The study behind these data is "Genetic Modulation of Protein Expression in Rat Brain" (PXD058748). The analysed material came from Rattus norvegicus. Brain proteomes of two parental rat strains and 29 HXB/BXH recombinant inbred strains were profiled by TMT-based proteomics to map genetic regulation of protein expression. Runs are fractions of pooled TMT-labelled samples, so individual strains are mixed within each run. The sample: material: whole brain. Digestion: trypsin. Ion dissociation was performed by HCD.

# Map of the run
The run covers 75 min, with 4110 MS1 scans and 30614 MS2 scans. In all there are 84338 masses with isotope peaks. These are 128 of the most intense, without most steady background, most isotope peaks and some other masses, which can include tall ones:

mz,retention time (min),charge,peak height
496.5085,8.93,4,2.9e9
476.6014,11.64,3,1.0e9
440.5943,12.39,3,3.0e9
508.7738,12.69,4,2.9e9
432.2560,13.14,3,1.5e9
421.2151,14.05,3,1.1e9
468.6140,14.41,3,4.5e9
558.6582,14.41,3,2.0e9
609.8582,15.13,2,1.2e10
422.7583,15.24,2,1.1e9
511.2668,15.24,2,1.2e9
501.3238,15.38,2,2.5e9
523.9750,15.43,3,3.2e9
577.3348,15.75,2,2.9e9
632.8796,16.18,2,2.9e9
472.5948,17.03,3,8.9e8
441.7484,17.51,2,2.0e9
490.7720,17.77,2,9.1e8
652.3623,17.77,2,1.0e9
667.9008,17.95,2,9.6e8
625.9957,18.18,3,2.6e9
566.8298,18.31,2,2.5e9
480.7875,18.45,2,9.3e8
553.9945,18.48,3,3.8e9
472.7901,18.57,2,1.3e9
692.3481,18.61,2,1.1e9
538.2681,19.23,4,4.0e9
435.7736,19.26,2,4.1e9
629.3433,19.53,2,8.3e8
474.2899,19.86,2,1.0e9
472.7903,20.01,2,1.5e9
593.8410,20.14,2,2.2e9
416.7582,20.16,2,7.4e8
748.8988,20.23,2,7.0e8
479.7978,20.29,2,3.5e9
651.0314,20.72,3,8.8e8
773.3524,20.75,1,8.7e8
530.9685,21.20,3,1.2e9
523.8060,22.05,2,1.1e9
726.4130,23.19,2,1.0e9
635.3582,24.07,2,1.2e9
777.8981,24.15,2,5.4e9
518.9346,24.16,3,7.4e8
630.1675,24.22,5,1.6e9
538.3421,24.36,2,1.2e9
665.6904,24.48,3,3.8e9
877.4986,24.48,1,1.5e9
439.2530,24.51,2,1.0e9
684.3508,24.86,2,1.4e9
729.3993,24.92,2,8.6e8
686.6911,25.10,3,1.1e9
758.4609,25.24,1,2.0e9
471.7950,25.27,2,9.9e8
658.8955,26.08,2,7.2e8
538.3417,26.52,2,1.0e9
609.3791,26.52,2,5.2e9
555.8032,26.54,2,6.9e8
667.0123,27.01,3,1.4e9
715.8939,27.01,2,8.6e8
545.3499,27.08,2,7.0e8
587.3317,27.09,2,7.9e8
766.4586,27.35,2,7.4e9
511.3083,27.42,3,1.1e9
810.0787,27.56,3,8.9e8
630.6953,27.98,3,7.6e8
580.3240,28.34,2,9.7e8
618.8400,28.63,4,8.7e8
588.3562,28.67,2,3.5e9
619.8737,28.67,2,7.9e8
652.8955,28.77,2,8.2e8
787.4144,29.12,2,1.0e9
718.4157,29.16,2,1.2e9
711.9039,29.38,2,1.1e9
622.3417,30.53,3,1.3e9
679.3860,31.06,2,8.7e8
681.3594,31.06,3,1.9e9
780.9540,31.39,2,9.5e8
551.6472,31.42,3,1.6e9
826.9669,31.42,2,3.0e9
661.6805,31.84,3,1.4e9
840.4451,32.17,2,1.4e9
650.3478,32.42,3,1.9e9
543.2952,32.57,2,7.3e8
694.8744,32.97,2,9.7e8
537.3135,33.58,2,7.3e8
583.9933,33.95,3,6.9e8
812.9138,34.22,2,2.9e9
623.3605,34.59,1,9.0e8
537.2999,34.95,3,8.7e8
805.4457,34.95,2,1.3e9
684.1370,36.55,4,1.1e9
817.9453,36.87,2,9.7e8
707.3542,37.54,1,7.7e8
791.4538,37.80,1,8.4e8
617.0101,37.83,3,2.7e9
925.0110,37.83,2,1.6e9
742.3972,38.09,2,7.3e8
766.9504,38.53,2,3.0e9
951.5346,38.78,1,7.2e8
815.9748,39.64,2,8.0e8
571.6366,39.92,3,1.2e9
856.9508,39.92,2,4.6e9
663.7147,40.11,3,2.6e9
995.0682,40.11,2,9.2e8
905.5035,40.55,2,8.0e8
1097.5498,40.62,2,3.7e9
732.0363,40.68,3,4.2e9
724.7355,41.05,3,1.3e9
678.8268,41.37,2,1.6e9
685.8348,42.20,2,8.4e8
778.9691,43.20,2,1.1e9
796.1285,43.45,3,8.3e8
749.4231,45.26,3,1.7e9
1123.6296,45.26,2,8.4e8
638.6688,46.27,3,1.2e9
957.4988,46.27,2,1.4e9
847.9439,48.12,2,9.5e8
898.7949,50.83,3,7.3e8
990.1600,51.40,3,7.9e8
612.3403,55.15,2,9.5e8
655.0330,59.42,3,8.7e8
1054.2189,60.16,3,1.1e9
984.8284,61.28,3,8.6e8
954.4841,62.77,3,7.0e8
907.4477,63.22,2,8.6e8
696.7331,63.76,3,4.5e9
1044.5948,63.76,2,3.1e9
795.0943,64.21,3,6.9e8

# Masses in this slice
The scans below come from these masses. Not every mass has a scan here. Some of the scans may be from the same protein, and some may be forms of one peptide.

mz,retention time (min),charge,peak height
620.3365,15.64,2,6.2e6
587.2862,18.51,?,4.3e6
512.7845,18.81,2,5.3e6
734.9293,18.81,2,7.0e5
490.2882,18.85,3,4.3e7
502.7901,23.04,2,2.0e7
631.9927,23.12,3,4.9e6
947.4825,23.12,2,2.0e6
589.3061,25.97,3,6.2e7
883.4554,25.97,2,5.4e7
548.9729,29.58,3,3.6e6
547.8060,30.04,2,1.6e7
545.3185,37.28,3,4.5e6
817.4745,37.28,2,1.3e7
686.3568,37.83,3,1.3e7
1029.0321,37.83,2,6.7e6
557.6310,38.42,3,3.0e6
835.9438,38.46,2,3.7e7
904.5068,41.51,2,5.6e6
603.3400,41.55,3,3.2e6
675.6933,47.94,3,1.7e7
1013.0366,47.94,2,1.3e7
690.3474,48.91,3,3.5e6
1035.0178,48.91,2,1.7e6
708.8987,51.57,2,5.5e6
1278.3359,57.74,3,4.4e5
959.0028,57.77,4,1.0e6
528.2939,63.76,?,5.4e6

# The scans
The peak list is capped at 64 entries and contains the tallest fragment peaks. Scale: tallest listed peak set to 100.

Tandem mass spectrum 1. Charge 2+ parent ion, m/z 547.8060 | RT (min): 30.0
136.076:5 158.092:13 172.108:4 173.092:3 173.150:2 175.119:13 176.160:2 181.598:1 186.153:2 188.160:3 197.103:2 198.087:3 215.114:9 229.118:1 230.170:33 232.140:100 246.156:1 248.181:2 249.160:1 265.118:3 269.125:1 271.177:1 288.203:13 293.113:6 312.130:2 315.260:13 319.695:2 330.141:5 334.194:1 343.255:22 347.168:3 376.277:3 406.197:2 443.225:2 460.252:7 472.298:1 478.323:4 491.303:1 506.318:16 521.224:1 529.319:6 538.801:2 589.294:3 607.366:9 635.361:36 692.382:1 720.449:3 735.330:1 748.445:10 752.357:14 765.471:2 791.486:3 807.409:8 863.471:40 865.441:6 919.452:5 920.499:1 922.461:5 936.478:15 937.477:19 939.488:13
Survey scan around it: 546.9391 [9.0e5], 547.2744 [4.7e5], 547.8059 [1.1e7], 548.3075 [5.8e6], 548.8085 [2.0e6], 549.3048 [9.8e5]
Rank 1: [TMT6plex]-LGEYDLR, very likely, 95%
From: Vitamin K-dependent protein C (Proc, P31394)
Identified fragments:
m/z 175.12: y1
m/z 288.20: y2
m/z 752.36: y6
m/z 343.26: b1
m/z 529.32: b3
m/z 692.38: b4
m/z 807.41: b5
m/z 920.50: b6
m/z 158.09: y1-NH3
m/z 271.18: y2-NH3
m/z 735.33: y6-NH3
m/z 315.26: a1
m/z 538.80: precursor-H2O++
m/z 521.22: internal-EYDL
m/z 136.08: imm. Y
m/z 230.17: tag ion

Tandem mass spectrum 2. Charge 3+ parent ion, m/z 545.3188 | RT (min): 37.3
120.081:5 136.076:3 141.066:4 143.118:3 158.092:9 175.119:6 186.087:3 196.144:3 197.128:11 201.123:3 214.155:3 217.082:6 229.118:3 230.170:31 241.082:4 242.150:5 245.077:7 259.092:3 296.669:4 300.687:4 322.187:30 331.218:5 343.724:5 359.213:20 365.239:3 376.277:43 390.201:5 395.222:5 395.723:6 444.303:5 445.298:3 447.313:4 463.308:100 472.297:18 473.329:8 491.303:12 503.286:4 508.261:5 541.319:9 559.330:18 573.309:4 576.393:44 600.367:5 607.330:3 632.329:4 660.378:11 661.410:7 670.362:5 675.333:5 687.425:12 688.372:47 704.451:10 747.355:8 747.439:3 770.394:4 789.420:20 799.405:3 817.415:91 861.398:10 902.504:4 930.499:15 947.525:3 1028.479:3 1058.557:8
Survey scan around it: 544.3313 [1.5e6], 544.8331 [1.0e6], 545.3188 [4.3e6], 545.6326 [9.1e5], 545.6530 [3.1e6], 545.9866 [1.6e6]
Rank 1: [TMT6plex]-EISEELQISK[TMT6plex], near certain, 99%
From: RCG25289 (Epm2aip1, A6I3J2)
Identified fragments:
m/z 376.28: y1
m/z 463.31: y2
m/z 576.39: y3
m/z 704.45: y4
m/z 359.21: b1
m/z 472.30: b2
m/z 559.33: b3
m/z 688.37: b4
m/z 817.42: b5
m/z 930.50: b6
m/z 1058.56: b7
m/z 445.30: y2-H2O
m/z 687.43: y4-NH3
m/z 343.72: y4-H2O++
m/z 541.32: b3-H2O
m/z 670.36: b4-H2O
m/z 799.41: b5-H2O
m/z 331.22: a1
m/z 444.30: a2
m/z 660.38: a4
m/z 789.42: a5
m/z 902.50: a6
m/z 201.12: internal-IS
m/z 214.16: internal-LQ-CO
m/z 217.08: internal-SE
m/z 241.08: internal-EE-H2O
m/z 242.15: internal-LQ
m/z 259.09: internal-EE
m/z 230.17: tag ion

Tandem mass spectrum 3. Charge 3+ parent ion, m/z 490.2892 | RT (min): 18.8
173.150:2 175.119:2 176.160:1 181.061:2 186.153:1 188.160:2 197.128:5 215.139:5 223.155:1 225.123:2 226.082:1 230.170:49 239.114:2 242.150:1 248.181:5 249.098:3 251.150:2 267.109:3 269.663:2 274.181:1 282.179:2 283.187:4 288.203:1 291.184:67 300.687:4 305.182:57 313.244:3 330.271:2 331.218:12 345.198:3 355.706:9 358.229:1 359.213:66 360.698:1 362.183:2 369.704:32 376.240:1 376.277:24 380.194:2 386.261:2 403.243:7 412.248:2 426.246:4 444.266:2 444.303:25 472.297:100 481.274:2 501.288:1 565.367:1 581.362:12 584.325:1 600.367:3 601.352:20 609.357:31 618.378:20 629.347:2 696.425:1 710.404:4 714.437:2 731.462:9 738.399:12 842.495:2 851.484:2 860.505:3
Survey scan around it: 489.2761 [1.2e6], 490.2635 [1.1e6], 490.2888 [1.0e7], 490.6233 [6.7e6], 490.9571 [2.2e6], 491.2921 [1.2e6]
Rank 1: [TMT6plex]-EIHELQNK[TMT6plex], near certain, 99%
From: Afadin (Afdn, O35889)
Identified fragments:
m/z 376.28: y1
m/z 618.38: y3
m/z 731.46: y4
m/z 860.51: y5
m/z 359.21: b1
m/z 472.30: b2
m/z 609.36: b3
m/z 305.18: b3++
m/z 738.40: b4
m/z 369.70: b4++
m/z 851.48: b5
m/z 426.25: b5++
m/z 600.37: y3-H2O
m/z 601.35: y3-NH3
m/z 714.44: y4-NH3
m/z 842.50: y5-H2O
m/z 360.70: b4-H2O++
m/z 481.27: b6-H2O++
m/z 331.22: a1
m/z 444.30: a2
m/z 581.36: a3
m/z 710.40: a4
m/z 223.16: internal-IH-CO
m/z 239.11: internal-HE-CO
m/z 242.15: internal-LQ
m/z 249.10: internal-HE-H2O
m/z 251.15: internal-IH
m/z 267.11: internal-HE
m/z 362.18: internal-IHE-H2O
m/z 380.19: internal-IHE
m/z 230.17: tag ion

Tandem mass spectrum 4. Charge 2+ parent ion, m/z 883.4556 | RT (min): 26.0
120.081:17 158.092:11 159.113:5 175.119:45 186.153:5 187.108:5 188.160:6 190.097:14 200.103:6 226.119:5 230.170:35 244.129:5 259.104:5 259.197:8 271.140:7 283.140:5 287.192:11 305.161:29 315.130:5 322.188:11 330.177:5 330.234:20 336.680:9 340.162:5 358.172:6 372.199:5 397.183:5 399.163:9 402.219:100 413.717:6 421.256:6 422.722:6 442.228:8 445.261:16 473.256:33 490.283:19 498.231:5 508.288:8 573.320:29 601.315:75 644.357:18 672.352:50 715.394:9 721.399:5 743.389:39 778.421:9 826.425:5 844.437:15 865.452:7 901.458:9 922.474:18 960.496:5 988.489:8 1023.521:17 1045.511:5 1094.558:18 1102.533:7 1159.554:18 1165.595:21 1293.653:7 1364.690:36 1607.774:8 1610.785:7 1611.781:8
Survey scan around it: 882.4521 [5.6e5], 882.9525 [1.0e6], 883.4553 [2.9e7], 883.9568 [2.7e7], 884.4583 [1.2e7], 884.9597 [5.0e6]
Rank 1: [TMT6plex]-GDAQAATGSGGGVSVFR, near certain, 99%
From: Kelch repeat and BTB domain containing 11 (Kbtbd11, D4A5J1)
Identified fragments:
m/z 175.12: y1
m/z 322.19: y2
m/z 421.26: y3
m/z 508.29: y4
m/z 721.40: y7
m/z 778.42: y8
m/z 865.45: y9
m/z 922.47: y10
m/z 1023.52: y11
m/z 1094.56: y12
m/z 1165.60: y13
m/z 1293.65: y14
m/z 1364.69: y15
m/z 287.19: b1
m/z 402.22: b2
m/z 473.26: b3
m/z 601.32: b4
m/z 672.35: b5
m/z 743.39: b6
m/z 844.44: b7
m/z 901.46: b8
m/z 988.49: b9
m/z 1045.51: b10
m/z 1102.53: b11
m/z 1159.55: b12
m/z 158.09: y1-NH3
m/z 305.16: y2-NH3
m/z 490.28: y4-H2O
m/z 826.43: b7-H2O
m/z 259.20: a1
m/z 445.26: a3
m/z 573.32: a4
m/z 644.36: a5
m/z 715.39: a6
m/z 960.50: a9
m/z 159.11: internal-VS-CO
m/z 187.11: internal-VS
m/z 200.10: internal-AQ
m/z 226.12: internal-AAT-H2O
m/z 244.13: internal-AAT
m/z 259.10: internal-GSGG
m/z 271.14: internal-AQA
m/z 315.13: internal-DAQ
m/z 120.08: imm. F
m/z 230.17: tag ion

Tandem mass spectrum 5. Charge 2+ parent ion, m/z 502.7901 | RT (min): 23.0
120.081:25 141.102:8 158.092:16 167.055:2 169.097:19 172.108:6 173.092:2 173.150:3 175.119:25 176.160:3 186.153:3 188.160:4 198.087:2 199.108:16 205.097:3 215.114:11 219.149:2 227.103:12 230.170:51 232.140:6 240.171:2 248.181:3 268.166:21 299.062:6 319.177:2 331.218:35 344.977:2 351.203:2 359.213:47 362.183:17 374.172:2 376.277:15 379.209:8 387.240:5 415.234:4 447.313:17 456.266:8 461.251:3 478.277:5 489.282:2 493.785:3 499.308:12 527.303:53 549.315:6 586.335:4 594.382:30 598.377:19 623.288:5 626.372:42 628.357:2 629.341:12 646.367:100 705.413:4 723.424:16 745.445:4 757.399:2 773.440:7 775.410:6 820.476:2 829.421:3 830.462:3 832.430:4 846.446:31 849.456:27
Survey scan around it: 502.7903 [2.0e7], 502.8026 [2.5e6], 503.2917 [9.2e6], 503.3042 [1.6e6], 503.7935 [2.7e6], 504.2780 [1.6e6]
Rank 1: [TMT6plex]-EPAVFGR, near certain, 99%
From: Kelch repeat and BTB domain containing 11 (Kbtbd11, D4A5J1)
Identified fragments:
m/z 175.12: y1
m/z 232.14: y2
m/z 379.21: y3
m/z 478.28: y4
m/z 549.32: y5
m/z 646.37: y6
m/z 359.21: b1
m/z 456.27: b2
m/z 527.30: b3
m/z 626.37: b4
m/z 773.44: b5
m/z 830.46: b6
m/z 158.09: y1-NH3
m/z 215.11: y2-NH3
m/z 362.18: y3-NH3
m/z 461.25: y4-NH3
m/z 629.34: y6-NH3
m/z 331.22: a1
m/z 499.31: a3
m/z 598.38: a4
m/z 745.45: a5
m/z 493.79: precursor-H2O++
m/z 141.10: internal-PA-CO
m/z 169.10: internal-PA
m/z 205.10: internal-FG
m/z 268.17: internal-PAV
m/z 415.23: internal-PAVF
m/z 120.08: imm. F
m/z 230.17: tag ion

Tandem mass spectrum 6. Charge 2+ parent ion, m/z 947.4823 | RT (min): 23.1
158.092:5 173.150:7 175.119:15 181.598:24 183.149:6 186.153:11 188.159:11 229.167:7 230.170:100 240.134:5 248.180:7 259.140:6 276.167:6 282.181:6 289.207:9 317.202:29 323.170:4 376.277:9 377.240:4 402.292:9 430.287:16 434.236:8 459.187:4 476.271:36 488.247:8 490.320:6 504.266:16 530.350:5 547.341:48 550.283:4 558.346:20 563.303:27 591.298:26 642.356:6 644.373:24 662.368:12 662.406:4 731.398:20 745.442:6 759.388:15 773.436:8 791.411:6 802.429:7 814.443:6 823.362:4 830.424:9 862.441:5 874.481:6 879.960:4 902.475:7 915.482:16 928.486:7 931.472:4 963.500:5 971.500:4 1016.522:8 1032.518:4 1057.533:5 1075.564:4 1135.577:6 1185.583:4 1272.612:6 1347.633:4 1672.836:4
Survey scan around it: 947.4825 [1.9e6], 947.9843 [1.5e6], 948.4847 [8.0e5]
Rank 1: [TMT6plex]-SLQSQENM[Oxidation]SPLASTR, near certain, 99%
From: Endonuclease domain containing 1 (Endod1, D3ZIP8)
Identified fragments:
m/z 175.12: y1
m/z 276.17: y2
m/z 434.24: y4
m/z 644.37: y6
m/z 317.20: b1
m/z 430.29: b2
m/z 558.35: b3
m/z 773.44: b5
m/z 902.48: b6
m/z 1016.52: b7
m/z 1347.63: b10
m/z 158.09: y1-NH3
m/z 259.14: y2-NH3
m/z 814.44: y8-CH4SO
m/z 928.49: y9-CH4SO
m/z 1057.53: y10-CH4SO
m/z 1185.58: y11-CH4SO
m/z 1272.61: y12-CH4SO
m/z 289.21: a1
m/z 402.29: a2
m/z 530.35: a3
m/z 745.44: a5
m/z 874.48: a6
m/z 915.48: precursor-CH4SO++
m/z 282.18: internal-PLA
m/z 459.19: internal-SQEN
m/z 230.17: tag ion

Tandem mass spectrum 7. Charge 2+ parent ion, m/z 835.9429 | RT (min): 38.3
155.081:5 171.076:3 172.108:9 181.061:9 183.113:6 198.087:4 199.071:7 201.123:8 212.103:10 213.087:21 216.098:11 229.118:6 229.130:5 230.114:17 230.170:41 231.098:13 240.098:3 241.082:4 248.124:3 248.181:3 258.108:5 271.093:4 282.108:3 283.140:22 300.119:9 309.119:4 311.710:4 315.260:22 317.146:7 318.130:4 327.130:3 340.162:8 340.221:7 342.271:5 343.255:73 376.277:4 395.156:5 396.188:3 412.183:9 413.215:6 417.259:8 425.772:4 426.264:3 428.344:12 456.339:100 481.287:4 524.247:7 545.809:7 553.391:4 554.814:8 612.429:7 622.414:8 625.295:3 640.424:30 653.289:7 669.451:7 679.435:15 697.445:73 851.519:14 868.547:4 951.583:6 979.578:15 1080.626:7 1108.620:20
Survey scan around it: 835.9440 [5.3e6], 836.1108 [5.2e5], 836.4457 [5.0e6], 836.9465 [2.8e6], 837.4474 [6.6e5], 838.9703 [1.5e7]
Rank 1: [TMT6plex]-LLPSGPGQEVESQT, near certain, 99%
From: Acetylserotonin O-methyltransferase-like (Asmtl, A0A8I6AKB0)
Identified fragments:
m/z 248.12: y2
m/z 343.26: b1
m/z 456.34: b2
m/z 553.39: b3
m/z 640.42: b4
m/z 697.45: b5
m/z 851.52: b7
m/z 979.58: b8
m/z 1108.62: b9
m/z 230.11: y2-H2O
m/z 231.10: y2-NH3
m/z 317.15: y3-H2O
m/z 318.13: y3-NH3
m/z 622.41: b4-H2O
m/z 679.44: b5-H2O
m/z 315.26: a1
m/z 428.34: a2
m/z 612.43: a4
m/z 669.45: a5
m/z 951.58: a8
m/z 1080.63: a9
m/z 155.08: internal-GP
m/z 198.09: internal-SQ-H2O
m/z 201.12: internal-EV-CO
m/z 212.10: internal-GPG
m/z 216.10: internal-SQ
m/z 229.12: internal-EV
m/z 240.10: internal-QE-H2O
m/z 258.11: internal-QE
m/z 283.14: internal-PGQ
m/z 340.16: internal-GPGQ
m/z 396.19: internal-PSGPG
m/z 412.18: internal-PGQE
m/z 524.25: internal-PSGPGQ
m/z 230.17: tag ion

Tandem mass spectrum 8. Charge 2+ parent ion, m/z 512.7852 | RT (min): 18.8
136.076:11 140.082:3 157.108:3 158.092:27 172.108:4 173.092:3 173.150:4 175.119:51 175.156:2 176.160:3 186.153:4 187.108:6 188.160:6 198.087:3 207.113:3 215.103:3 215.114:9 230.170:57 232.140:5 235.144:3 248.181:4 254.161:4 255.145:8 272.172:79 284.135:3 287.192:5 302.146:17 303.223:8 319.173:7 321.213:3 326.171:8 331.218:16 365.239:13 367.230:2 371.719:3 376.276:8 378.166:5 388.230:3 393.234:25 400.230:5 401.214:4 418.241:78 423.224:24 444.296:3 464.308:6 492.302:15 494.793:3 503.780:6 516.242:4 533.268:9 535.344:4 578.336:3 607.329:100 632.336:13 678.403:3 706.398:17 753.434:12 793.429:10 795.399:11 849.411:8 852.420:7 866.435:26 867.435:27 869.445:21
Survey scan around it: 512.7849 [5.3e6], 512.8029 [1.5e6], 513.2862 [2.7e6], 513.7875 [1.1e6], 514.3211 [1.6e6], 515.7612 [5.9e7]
Rank 1: [TMT6plex]-YVDVSGR, near certain, 99%
From: Teneurin transmembrane protein 1 (Tenm1, A0ABK0LR19)
Identified fragments:
m/z 175.12: y1
m/z 232.14: y2
m/z 319.17: y3
m/z 418.24: y4
m/z 533.27: y5
m/z 632.34: y6
m/z 393.23: b1
m/z 492.30: b2
m/z 607.33: b3
m/z 706.40: b4
m/z 793.43: b5
m/z 157.11: y1-H2O
m/z 158.09: y1-NH3
m/z 215.11: y2-NH3
m/z 302.15: y3-NH3
m/z 400.23: y4-H2O
m/z 401.21: y4-NH3
m/z 516.24: y5-NH3
m/z 365.24: a1
m/z 464.31: a2
m/z 678.40: a4
m/z 503.78: precursor-H2O++
m/z 187.11: internal-VS
m/z 215.10: internal-VD
m/z 136.08: imm. Y
m/z 230.17: tag ion

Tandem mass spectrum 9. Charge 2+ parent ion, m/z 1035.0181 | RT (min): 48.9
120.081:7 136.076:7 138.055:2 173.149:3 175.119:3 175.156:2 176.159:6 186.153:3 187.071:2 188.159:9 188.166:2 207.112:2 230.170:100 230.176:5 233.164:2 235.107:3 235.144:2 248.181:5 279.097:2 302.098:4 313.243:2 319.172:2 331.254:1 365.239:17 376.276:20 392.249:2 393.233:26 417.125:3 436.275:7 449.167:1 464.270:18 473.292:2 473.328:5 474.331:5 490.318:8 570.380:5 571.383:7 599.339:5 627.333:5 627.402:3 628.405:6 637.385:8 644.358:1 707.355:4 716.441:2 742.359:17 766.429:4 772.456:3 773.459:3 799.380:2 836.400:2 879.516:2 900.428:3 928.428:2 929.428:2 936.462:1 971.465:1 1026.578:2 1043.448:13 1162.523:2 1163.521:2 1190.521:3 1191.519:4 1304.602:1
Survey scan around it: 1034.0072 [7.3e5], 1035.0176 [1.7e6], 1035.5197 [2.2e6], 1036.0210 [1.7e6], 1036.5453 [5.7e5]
Rank 1: [TMT6plex]-YAYDGEDFIEFNK[TMT6plex], near certain, 99%
From: Zinc-alpha-2-glycoprotein (Azgp1, Q63678)
Identified fragments:
m/z 376.28: y1
m/z 490.32: y2
m/z 637.39: y3
m/z 766.43: y4
m/z 879.52: y5
m/z 1026.58: y6
m/z 393.23: b1
m/z 464.27: b2
m/z 627.33: b3
m/z 742.36: b4
m/z 799.38: b5
m/z 928.43: b6
m/z 1043.45: b7
m/z 1190.52: b8
m/z 473.29: y2-NH3
m/z 365.24: a1
m/z 436.28: a2
m/z 599.34: a3
m/z 900.43: a6
m/z 1162.52: a8
m/z 187.07: internal-GE
m/z 207.11: internal-AY-CO
m/z 235.11: internal-AY
m/z 279.10: internal-YD
m/z 302.10: internal-DGE
m/z 417.13: internal-DGED
m/z 449.17: internal-GEDF
m/z 120.08: imm. F
m/z 136.08: imm. Y
m/z 230.17: tag ion
m/z 929.43: b6 13C
m/z 1163.52: a8 13C
m/z 1191.52: b8 13C

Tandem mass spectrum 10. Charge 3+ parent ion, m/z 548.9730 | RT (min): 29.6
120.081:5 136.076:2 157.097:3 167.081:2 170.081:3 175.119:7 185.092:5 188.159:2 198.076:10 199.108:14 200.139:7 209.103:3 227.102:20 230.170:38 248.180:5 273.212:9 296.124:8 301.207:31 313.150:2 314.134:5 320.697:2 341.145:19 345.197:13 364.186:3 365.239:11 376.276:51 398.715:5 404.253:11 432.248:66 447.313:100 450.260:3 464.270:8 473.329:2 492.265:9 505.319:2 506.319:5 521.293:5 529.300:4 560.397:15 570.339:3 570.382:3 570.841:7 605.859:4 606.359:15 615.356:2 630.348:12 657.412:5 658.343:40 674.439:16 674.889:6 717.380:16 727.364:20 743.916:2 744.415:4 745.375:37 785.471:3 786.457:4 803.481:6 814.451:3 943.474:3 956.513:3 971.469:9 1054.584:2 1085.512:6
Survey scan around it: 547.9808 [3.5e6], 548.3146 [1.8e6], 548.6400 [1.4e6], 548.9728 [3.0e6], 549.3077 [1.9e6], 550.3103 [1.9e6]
Rank 1: [TMT6plex]-AMPESPENIAK[TMT6plex], near certain, 99%
From: Vacuolar protein sorting 13 homolog C (Vps13c, A0A8I5ZMR7)
Identified fragments:
m/z 376.28: y1
m/z 447.31: y2
m/z 560.40: y3
m/z 674.44: y4
m/z 803.48: y5
m/z 301.21: b1
m/z 432.25: b2
m/z 529.30: b3
m/z 658.34: b4
m/z 745.38: b5
m/z 971.47: b7
m/z 1085.51: b8
m/z 657.41: y4-NH3
m/z 785.47: y5-H2O
m/z 786.46: y5-NH3
m/z 727.36: b5-H2O
m/z 273.21: a1
m/z 404.25: a2
m/z 630.35: a4
m/z 717.38: a5
m/z 943.47: a7
m/z 157.10: internal-SP-CO
m/z 167.08: internal-SP-H2O
m/z 185.09: internal-SP
m/z 199.11: internal-PE-CO
m/z 227.10: internal-PE
m/z 296.12: internal-PES-H2O
m/z 314.13: internal-PES
m/z 341.15: internal-PEN
m/z 230.17: tag ion

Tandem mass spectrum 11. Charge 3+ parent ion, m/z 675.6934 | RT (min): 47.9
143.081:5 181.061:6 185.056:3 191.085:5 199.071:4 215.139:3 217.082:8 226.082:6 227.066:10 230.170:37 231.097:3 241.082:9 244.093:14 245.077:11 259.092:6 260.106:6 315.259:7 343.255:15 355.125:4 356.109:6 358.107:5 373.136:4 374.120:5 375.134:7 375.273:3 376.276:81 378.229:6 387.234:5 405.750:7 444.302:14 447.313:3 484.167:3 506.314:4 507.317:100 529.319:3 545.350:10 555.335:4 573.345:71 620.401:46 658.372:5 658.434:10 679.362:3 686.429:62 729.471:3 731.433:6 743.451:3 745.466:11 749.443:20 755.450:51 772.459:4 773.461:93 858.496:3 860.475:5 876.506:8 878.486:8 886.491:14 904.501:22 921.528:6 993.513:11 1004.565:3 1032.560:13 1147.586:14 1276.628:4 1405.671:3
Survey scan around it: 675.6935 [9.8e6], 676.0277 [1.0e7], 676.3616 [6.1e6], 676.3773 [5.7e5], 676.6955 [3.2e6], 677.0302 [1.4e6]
Rank 1: [TMT6plex]-LTELSMQDEELMK[TMT6plex], near certain, 99%
From: Mitochondrial import inner membrane translocase subunit Tim10 (Timm10, P62074)
Identified fragments:
m/z 376.28: y1
m/z 507.32: y2
m/z 620.40: y3
m/z 749.44: y4
m/z 878.49: y5
m/z 993.51: y6
m/z 343.26: b1
m/z 444.30: b2
m/z 573.35: b3
m/z 686.43: b4
m/z 773.46: b5
m/z 904.50: b6
m/z 1032.56: b7
m/z 1147.59: b8
m/z 1276.63: b9
m/z 1405.67: b10
m/z 731.43: y4-H2O
m/z 860.48: y5-H2O
m/z 555.34: b3-H2O
m/z 755.45: b5-H2O
m/z 886.49: b6-H2O
m/z 315.26: a1
m/z 545.35: a3
m/z 658.43: a4
m/z 745.47: a5
m/z 876.51: a6
m/z 1004.57: a7
m/z 217.08: internal-DE-CO
m/z 227.07: internal-DE-H2O
m/z 231.10: internal-TE
m/z 241.08: internal-EE-H2O
m/z 244.09: internal-QD
m/z 245.08: internal-DE
m/z 259.09: internal-EE
m/z 260.11: internal-MQ
m/z 355.13: internal-QDE-H2O
m/z 356.11: internal-DEE-H2O
m/z 373.14: internal-QDE
m/z 374.12: internal-DEE
m/z 375.13: internal-MQD
m/z 230.17: tag ion

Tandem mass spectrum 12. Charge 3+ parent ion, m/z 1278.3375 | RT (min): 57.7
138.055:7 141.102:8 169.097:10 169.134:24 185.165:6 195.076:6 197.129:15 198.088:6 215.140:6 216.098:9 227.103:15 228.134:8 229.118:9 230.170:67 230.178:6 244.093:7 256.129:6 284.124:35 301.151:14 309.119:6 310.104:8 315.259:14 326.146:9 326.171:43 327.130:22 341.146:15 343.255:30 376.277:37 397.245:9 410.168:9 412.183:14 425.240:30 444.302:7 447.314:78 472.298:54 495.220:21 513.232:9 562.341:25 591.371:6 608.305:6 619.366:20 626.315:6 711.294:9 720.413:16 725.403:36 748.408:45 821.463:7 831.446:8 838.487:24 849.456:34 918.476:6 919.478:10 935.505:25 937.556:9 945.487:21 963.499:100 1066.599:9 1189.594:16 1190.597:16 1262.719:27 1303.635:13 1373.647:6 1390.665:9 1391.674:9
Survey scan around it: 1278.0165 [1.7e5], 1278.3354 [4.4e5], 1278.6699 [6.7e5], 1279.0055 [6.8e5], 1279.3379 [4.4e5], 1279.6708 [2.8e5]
Rank 1: [TMT6plex]-IEFETNPENSPADQTLIVQSQPVEVIYDAK[TMT6plex], near certain, 99%
From: Vacuolar protein sorting 13 homolog C (Vps13c, A0A8I5ZMR7)
Identified fragments:
m/z 376.28: y1
m/z 447.31: y2
m/z 562.34: y3
m/z 725.40: y4
m/z 838.49: y5
m/z 937.56: y6
m/z 1066.60: y7
m/z 1262.72: y9
m/z 343.26: b1
m/z 472.30: b2
m/z 619.37: b3
m/z 748.41: b4
m/z 849.46: b5
m/z 963.50: b6
m/z 1189.59: b8
m/z 1303.64: b9
m/z 1390.67: b10
m/z 821.46: y5-NH3
m/z 831.45: b5-H2O
m/z 945.49: b6-H2O
m/z 1373.65: b10-NH3
m/z 315.26: a1
m/z 444.30: a2
m/z 591.37: a3
m/z 720.41: a4
m/z 935.51: a6
m/z 141.10: internal-PA-CO
m/z 169.10: internal-PA
m/z 169.13: internal-PV-CO
m/z 197.13: internal-PV
m/z 198.09: internal-TN-H2O
m/z 215.14: internal-TL
m/z 216.10: internal-TN
m/z 227.10: internal-PE
m/z 228.13: internal-VQ
m/z 229.12: internal-VE
m/z 244.09: internal-EN
m/z 256.13: internal-SPA
m/z 284.12: internal-PAD
m/z 326.17: internal-PVE
m/z 341.15: internal-NPE
m/z 412.18: internal-PADQ
m/z 425.24: internal-PVEV
m/z 513.23: internal-PADQT
m/z 626.32: internal-PADQTL
m/z 230.17: tag ion
m/z 1190.60: b8 13C
m/z 1391.67: b10 13C

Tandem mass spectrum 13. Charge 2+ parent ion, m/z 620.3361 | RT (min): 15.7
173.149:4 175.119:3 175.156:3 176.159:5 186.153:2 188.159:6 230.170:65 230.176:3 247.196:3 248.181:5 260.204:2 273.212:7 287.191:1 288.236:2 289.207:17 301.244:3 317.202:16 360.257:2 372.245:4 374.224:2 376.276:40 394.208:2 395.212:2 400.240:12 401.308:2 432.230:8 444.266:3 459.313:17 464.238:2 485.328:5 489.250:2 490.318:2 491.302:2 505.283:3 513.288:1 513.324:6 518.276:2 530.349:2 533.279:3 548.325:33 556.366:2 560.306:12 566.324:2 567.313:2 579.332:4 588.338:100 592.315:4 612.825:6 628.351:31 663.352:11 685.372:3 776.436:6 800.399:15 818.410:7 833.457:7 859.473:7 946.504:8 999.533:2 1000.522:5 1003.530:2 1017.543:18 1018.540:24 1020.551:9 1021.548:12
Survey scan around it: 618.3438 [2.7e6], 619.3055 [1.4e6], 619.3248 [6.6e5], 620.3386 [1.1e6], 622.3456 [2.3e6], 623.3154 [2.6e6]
Rank 1: [TMT6plex]-SM[Oxidation]IDGDK[TMT6plex], very likely, 90%
From: Voltage-dependent calcium channel subunit alpha-2/delta-2 (Cacna2d2, Q8CFG6)
Identified fragments:
m/z 376.28: y1
m/z 491.30: y2
m/z 548.33: y3
m/z 663.35: y4
m/z 776.44: y5
m/z 317.20: b1
m/z 464.24: b2
m/z 859.47: y6-CH4SO
m/z 400.24: b2-CH4SO
m/z 513.32: b3-CH4SO
m/z 628.35: b4-CH4SO
m/z 685.37: b5-CH4SO
m/z 800.40: b6-CH4SO
m/z 289.21: a1
m/z 588.34: precursor-CH4SO++
m/z 230.17: tag ion

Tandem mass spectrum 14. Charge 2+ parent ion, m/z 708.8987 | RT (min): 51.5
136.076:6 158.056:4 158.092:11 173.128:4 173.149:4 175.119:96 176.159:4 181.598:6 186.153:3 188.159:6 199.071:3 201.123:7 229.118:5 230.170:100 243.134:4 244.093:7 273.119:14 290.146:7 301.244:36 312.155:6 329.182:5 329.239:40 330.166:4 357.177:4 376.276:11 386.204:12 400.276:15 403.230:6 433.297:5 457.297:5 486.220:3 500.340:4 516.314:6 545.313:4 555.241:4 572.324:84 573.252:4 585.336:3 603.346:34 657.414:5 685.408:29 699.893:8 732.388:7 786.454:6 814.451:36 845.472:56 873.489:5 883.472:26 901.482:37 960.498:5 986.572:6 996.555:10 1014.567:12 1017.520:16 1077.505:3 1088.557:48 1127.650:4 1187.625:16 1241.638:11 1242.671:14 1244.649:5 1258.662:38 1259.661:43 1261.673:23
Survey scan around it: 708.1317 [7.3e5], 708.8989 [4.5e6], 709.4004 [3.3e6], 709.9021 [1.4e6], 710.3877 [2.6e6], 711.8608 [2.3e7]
Rank 1: [TMT6plex]-VAGDIESLLDR, near certain, 99%
From: Voltage-dependent calcium channel subunit alpha-2/delta-2 (Cacna2d2, Q8CFG6)
Identified fragments:
m/z 175.12: y1
m/z 290.15: y2
m/z 403.23: y3
m/z 516.31: y4
m/z 603.35: y5
m/z 732.39: y6
m/z 845.47: y7
m/z 960.50: y8
m/z 1017.52: y9
m/z 1088.56: y10
m/z 329.24: b1
m/z 400.28: b2
m/z 457.30: b3
m/z 572.32: b4
m/z 685.41: b5
m/z 814.45: b6
m/z 901.48: b7
m/z 1014.57: b8
m/z 1127.65: b9
m/z 1242.67: b10
m/z 158.09: y1-NH3
m/z 273.12: y2-NH3
m/z 386.20: y3-NH3
m/z 585.34: y5-H2O
m/z 883.47: b7-H2O
m/z 996.56: b8-H2O
m/z 301.24: a1
m/z 657.41: a5
m/z 786.45: a6
m/z 873.49: a7
m/z 986.57: a8
m/z 699.89: precursor-H2O++
m/z 173.13: internal-SL-CO
m/z 201.12: internal-SL
m/z 229.12: internal-DI
m/z 243.13: internal-IE
m/z 244.09: internal-AGD
m/z 312.16: internal-IES-H2O
m/z 330.17: internal-IES
m/z 357.18: internal-AGDI
m/z 230.17: tag ion

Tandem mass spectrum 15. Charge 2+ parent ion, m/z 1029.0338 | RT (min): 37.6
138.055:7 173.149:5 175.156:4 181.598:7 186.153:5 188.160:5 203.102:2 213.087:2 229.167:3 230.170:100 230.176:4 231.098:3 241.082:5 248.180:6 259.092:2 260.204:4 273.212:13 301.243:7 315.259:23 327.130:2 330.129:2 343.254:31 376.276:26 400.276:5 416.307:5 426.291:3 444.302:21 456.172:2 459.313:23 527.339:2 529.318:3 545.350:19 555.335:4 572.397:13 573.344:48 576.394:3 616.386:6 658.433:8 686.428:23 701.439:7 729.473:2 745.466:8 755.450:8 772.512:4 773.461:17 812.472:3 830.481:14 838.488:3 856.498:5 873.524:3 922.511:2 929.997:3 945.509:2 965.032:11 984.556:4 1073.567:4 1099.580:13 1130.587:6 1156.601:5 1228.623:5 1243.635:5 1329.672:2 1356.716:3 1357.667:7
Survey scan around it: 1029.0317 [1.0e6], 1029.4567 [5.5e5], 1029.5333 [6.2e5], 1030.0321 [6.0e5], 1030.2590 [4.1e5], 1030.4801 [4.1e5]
Relative to scan 11, the neutral mass is about 31.99 Da heavier. The peaks in common include that scan's b1, b2, b3, b4, b5 and y1.
Rank 1: [TMT6plex]-LTELSM[Oxidation]QDEELM[Oxidation]K[TMT6plex], near certain, 98%
From: Mitochondrial import inner membrane translocase subunit Tim10 (Timm10, P62074)
Identified fragments:
m/z 376.28: y1
m/z 343.25: b1
m/z 444.30: b2
m/z 573.34: b3
m/z 686.43: b4
m/z 773.46: b5
m/z 459.31: y2-CH4SO
m/z 572.40: y3-CH4SO
m/z 701.44: y4-CH4SO
m/z 830.48: y5-CH4SO
m/z 945.51: y6-CH4SO
m/z 1073.57: y7-CH4SO
m/z 426.29: b2-H2O
m/z 555.34: b3-H2O
m/z 755.45: b5-H2O
m/z 856.50: b6-CH4SO
m/z 984.56: b7-CH4SO
m/z 1099.58: b8-CH4SO
m/z 1228.62: b9-CH4SO
m/z 1357.67: b10-CH4SO
m/z 315.26: a1
m/z 416.31: a2
m/z 545.35: a3
m/z 658.43: a4
m/z 745.47: a5
m/z 230.17: tag ion

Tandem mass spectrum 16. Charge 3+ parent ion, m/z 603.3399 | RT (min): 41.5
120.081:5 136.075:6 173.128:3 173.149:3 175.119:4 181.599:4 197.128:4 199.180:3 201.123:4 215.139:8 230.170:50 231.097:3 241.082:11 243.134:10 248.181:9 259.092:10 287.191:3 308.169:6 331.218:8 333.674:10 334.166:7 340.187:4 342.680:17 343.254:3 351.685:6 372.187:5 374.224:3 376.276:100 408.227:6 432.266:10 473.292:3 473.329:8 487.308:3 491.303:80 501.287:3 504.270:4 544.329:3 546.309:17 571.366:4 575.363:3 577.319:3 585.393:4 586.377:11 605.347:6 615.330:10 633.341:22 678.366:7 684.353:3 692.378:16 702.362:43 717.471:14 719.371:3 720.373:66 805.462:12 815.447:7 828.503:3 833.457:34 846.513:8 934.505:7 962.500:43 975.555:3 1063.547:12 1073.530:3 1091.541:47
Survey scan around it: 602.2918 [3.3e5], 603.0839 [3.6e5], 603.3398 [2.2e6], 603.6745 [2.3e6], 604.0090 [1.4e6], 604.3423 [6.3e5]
Rank 1: [TMT6plex]-TTNSSLEEIIDK[TMT6plex], near certain, 99%
From: Vacuolar protein sorting 13 homolog C (Vps13c, A0A8I5ZMR7)
Identified fragments:
m/z 376.28: y1
m/z 491.30: y2
m/z 717.47: y4
m/z 846.51: y5
m/z 975.56: y6
m/z 331.22: b1
m/z 432.27: b2
m/z 546.31: b3
m/z 633.34: b4
m/z 720.37: b5
m/z 833.46: b6
m/z 962.50: b7
m/z 1091.54: b8
m/z 473.29: y2-H2O
m/z 586.38: y3-H2O
m/z 828.50: y5-H2O
m/z 615.33: b4-H2O
m/z 702.36: b5-H2O
m/z 815.45: b6-H2O
m/z 1073.53: b8-H2O
m/z 605.35: a4
m/z 692.38: a5
m/z 805.46: a6
m/z 934.51: a7
m/z 1063.55: a8
m/z 173.13: internal-SL-CO
m/z 201.12: internal-SL
m/z 215.14: internal-LE-CO
m/z 231.10: internal-EE-CO
m/z 241.08: internal-EE-H2O
m/z 243.13: internal-LE
m/z 259.09: internal-EE
m/z 230.17: tag ion

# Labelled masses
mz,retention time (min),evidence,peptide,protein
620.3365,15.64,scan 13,[TMT6plex]-SM[Oxidation]IDGDK[TMT6plex],Cacna2d2
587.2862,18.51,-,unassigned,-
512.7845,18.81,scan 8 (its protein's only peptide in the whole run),[TMT6plex]-YVDVSGR,Tenm1 (rests on one peptide)
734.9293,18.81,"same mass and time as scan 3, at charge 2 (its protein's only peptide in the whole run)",[TMT6plex]-EIHELQNK[TMT6plex],Afdn (rests on one peptide)
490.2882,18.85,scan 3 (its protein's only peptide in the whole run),[TMT6plex]-EIHELQNK[TMT6plex],Afdn (rests on one peptide)
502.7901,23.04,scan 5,[TMT6plex]-EPAVFGR,Kbtbd11
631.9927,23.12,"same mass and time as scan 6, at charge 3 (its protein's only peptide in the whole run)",[TMT6plex]-SLQSQENM[Oxidation]SPLASTR,Endod1 (rests on one peptide)
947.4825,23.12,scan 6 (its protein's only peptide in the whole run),[TMT6plex]-SLQSQENM[Oxidation]SPLASTR,Endod1 (rests on one peptide)
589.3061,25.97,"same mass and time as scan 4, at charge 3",[TMT6plex]-GDAQAATGSGGGVSVFR,Kbtbd11
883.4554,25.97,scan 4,[TMT6plex]-GDAQAATGSGGGVSVFR,Kbtbd11
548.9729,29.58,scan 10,[TMT6plex]-AMPESPENIAK[TMT6plex],Vps13c
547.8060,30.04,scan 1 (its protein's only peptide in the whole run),[TMT6plex]-LGEYDLR,Proc (rests on one peptide)
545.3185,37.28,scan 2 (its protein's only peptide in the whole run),[TMT6plex]-EISEELQISK[TMT6plex],Epm2aip1 (rests on one peptide)
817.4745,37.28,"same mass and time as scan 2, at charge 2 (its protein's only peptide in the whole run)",[TMT6plex]-EISEELQISK[TMT6plex],Epm2aip1 (rests on one peptide)
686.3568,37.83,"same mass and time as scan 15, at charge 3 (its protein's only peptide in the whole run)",[TMT6plex]-LTELSM[Oxidation]QDEELM[Oxidation]K[TMT6plex],Timm10 (rests on one peptide)
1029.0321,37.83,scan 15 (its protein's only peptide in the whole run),[TMT6plex]-LTELSM[Oxidation]QDEELM[Oxidation]K[TMT6plex],Timm10 (rests on one peptide)
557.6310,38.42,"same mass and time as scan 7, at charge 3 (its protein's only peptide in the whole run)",[TMT6plex]-LLPSGPGQEVESQT,Asmtl (rests on one peptide)
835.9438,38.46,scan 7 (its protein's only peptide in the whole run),[TMT6plex]-LLPSGPGQEVESQT,Asmtl (rests on one peptide)
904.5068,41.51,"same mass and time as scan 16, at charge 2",[TMT6plex]-TTNSSLEEIIDK[TMT6plex],Vps13c
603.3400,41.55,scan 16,[TMT6plex]-TTNSSLEEIIDK[TMT6plex],Vps13c
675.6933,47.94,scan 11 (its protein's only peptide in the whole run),[TMT6plex]-LTELSMQDEELMK[TMT6plex],Timm10 (rests on one peptide)
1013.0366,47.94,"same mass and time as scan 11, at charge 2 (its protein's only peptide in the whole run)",[TMT6plex]-LTELSMQDEELMK[TMT6plex],Timm10 (rests on one peptide)
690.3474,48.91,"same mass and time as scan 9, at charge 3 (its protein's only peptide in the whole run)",[TMT6plex]-YAYDGEDFIEFNK[TMT6plex],Azgp1 (rests on one peptide)
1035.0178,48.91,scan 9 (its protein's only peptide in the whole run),[TMT6plex]-YAYDGEDFIEFNK[TMT6plex],Azgp1 (rests on one peptide)
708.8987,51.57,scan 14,[TMT6plex]-VAGDIESLLDR,Cacna2d2
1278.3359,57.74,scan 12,[TMT6plex]-IEFETNPENSPADQTLIVQSQPVEVIYDAK[TMT6plex],Vps13c
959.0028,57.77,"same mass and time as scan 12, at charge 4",[TMT6plex]-IEFETNPENSPADQTLIVQSQPVEVIYDAK[TMT6plex],Vps13c
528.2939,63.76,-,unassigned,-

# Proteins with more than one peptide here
- Scans 4 and 5: 2 peptides of Kelch repeat and BTB domain containing 11 (Kbtbd11, D4A5J1). These scans cover residues 275-281 and 518-534 of its 633 residues.
- Scans 10, 12 and 16: 3 peptides of Vacuolar protein sorting 13 homolog C (Vps13c, A0A8I5ZMR7). These scans cover residues 586-615, 709-720 and 2039-2049 of its 3718 residues.
- Scans 13 and 14: 2 peptides of Voltage-dependent calcium channel subunit alpha-2/delta-2 (Cacna2d2, Q8CFG6). These scans cover residues 122-132 and 598-604 of its 1157 residues.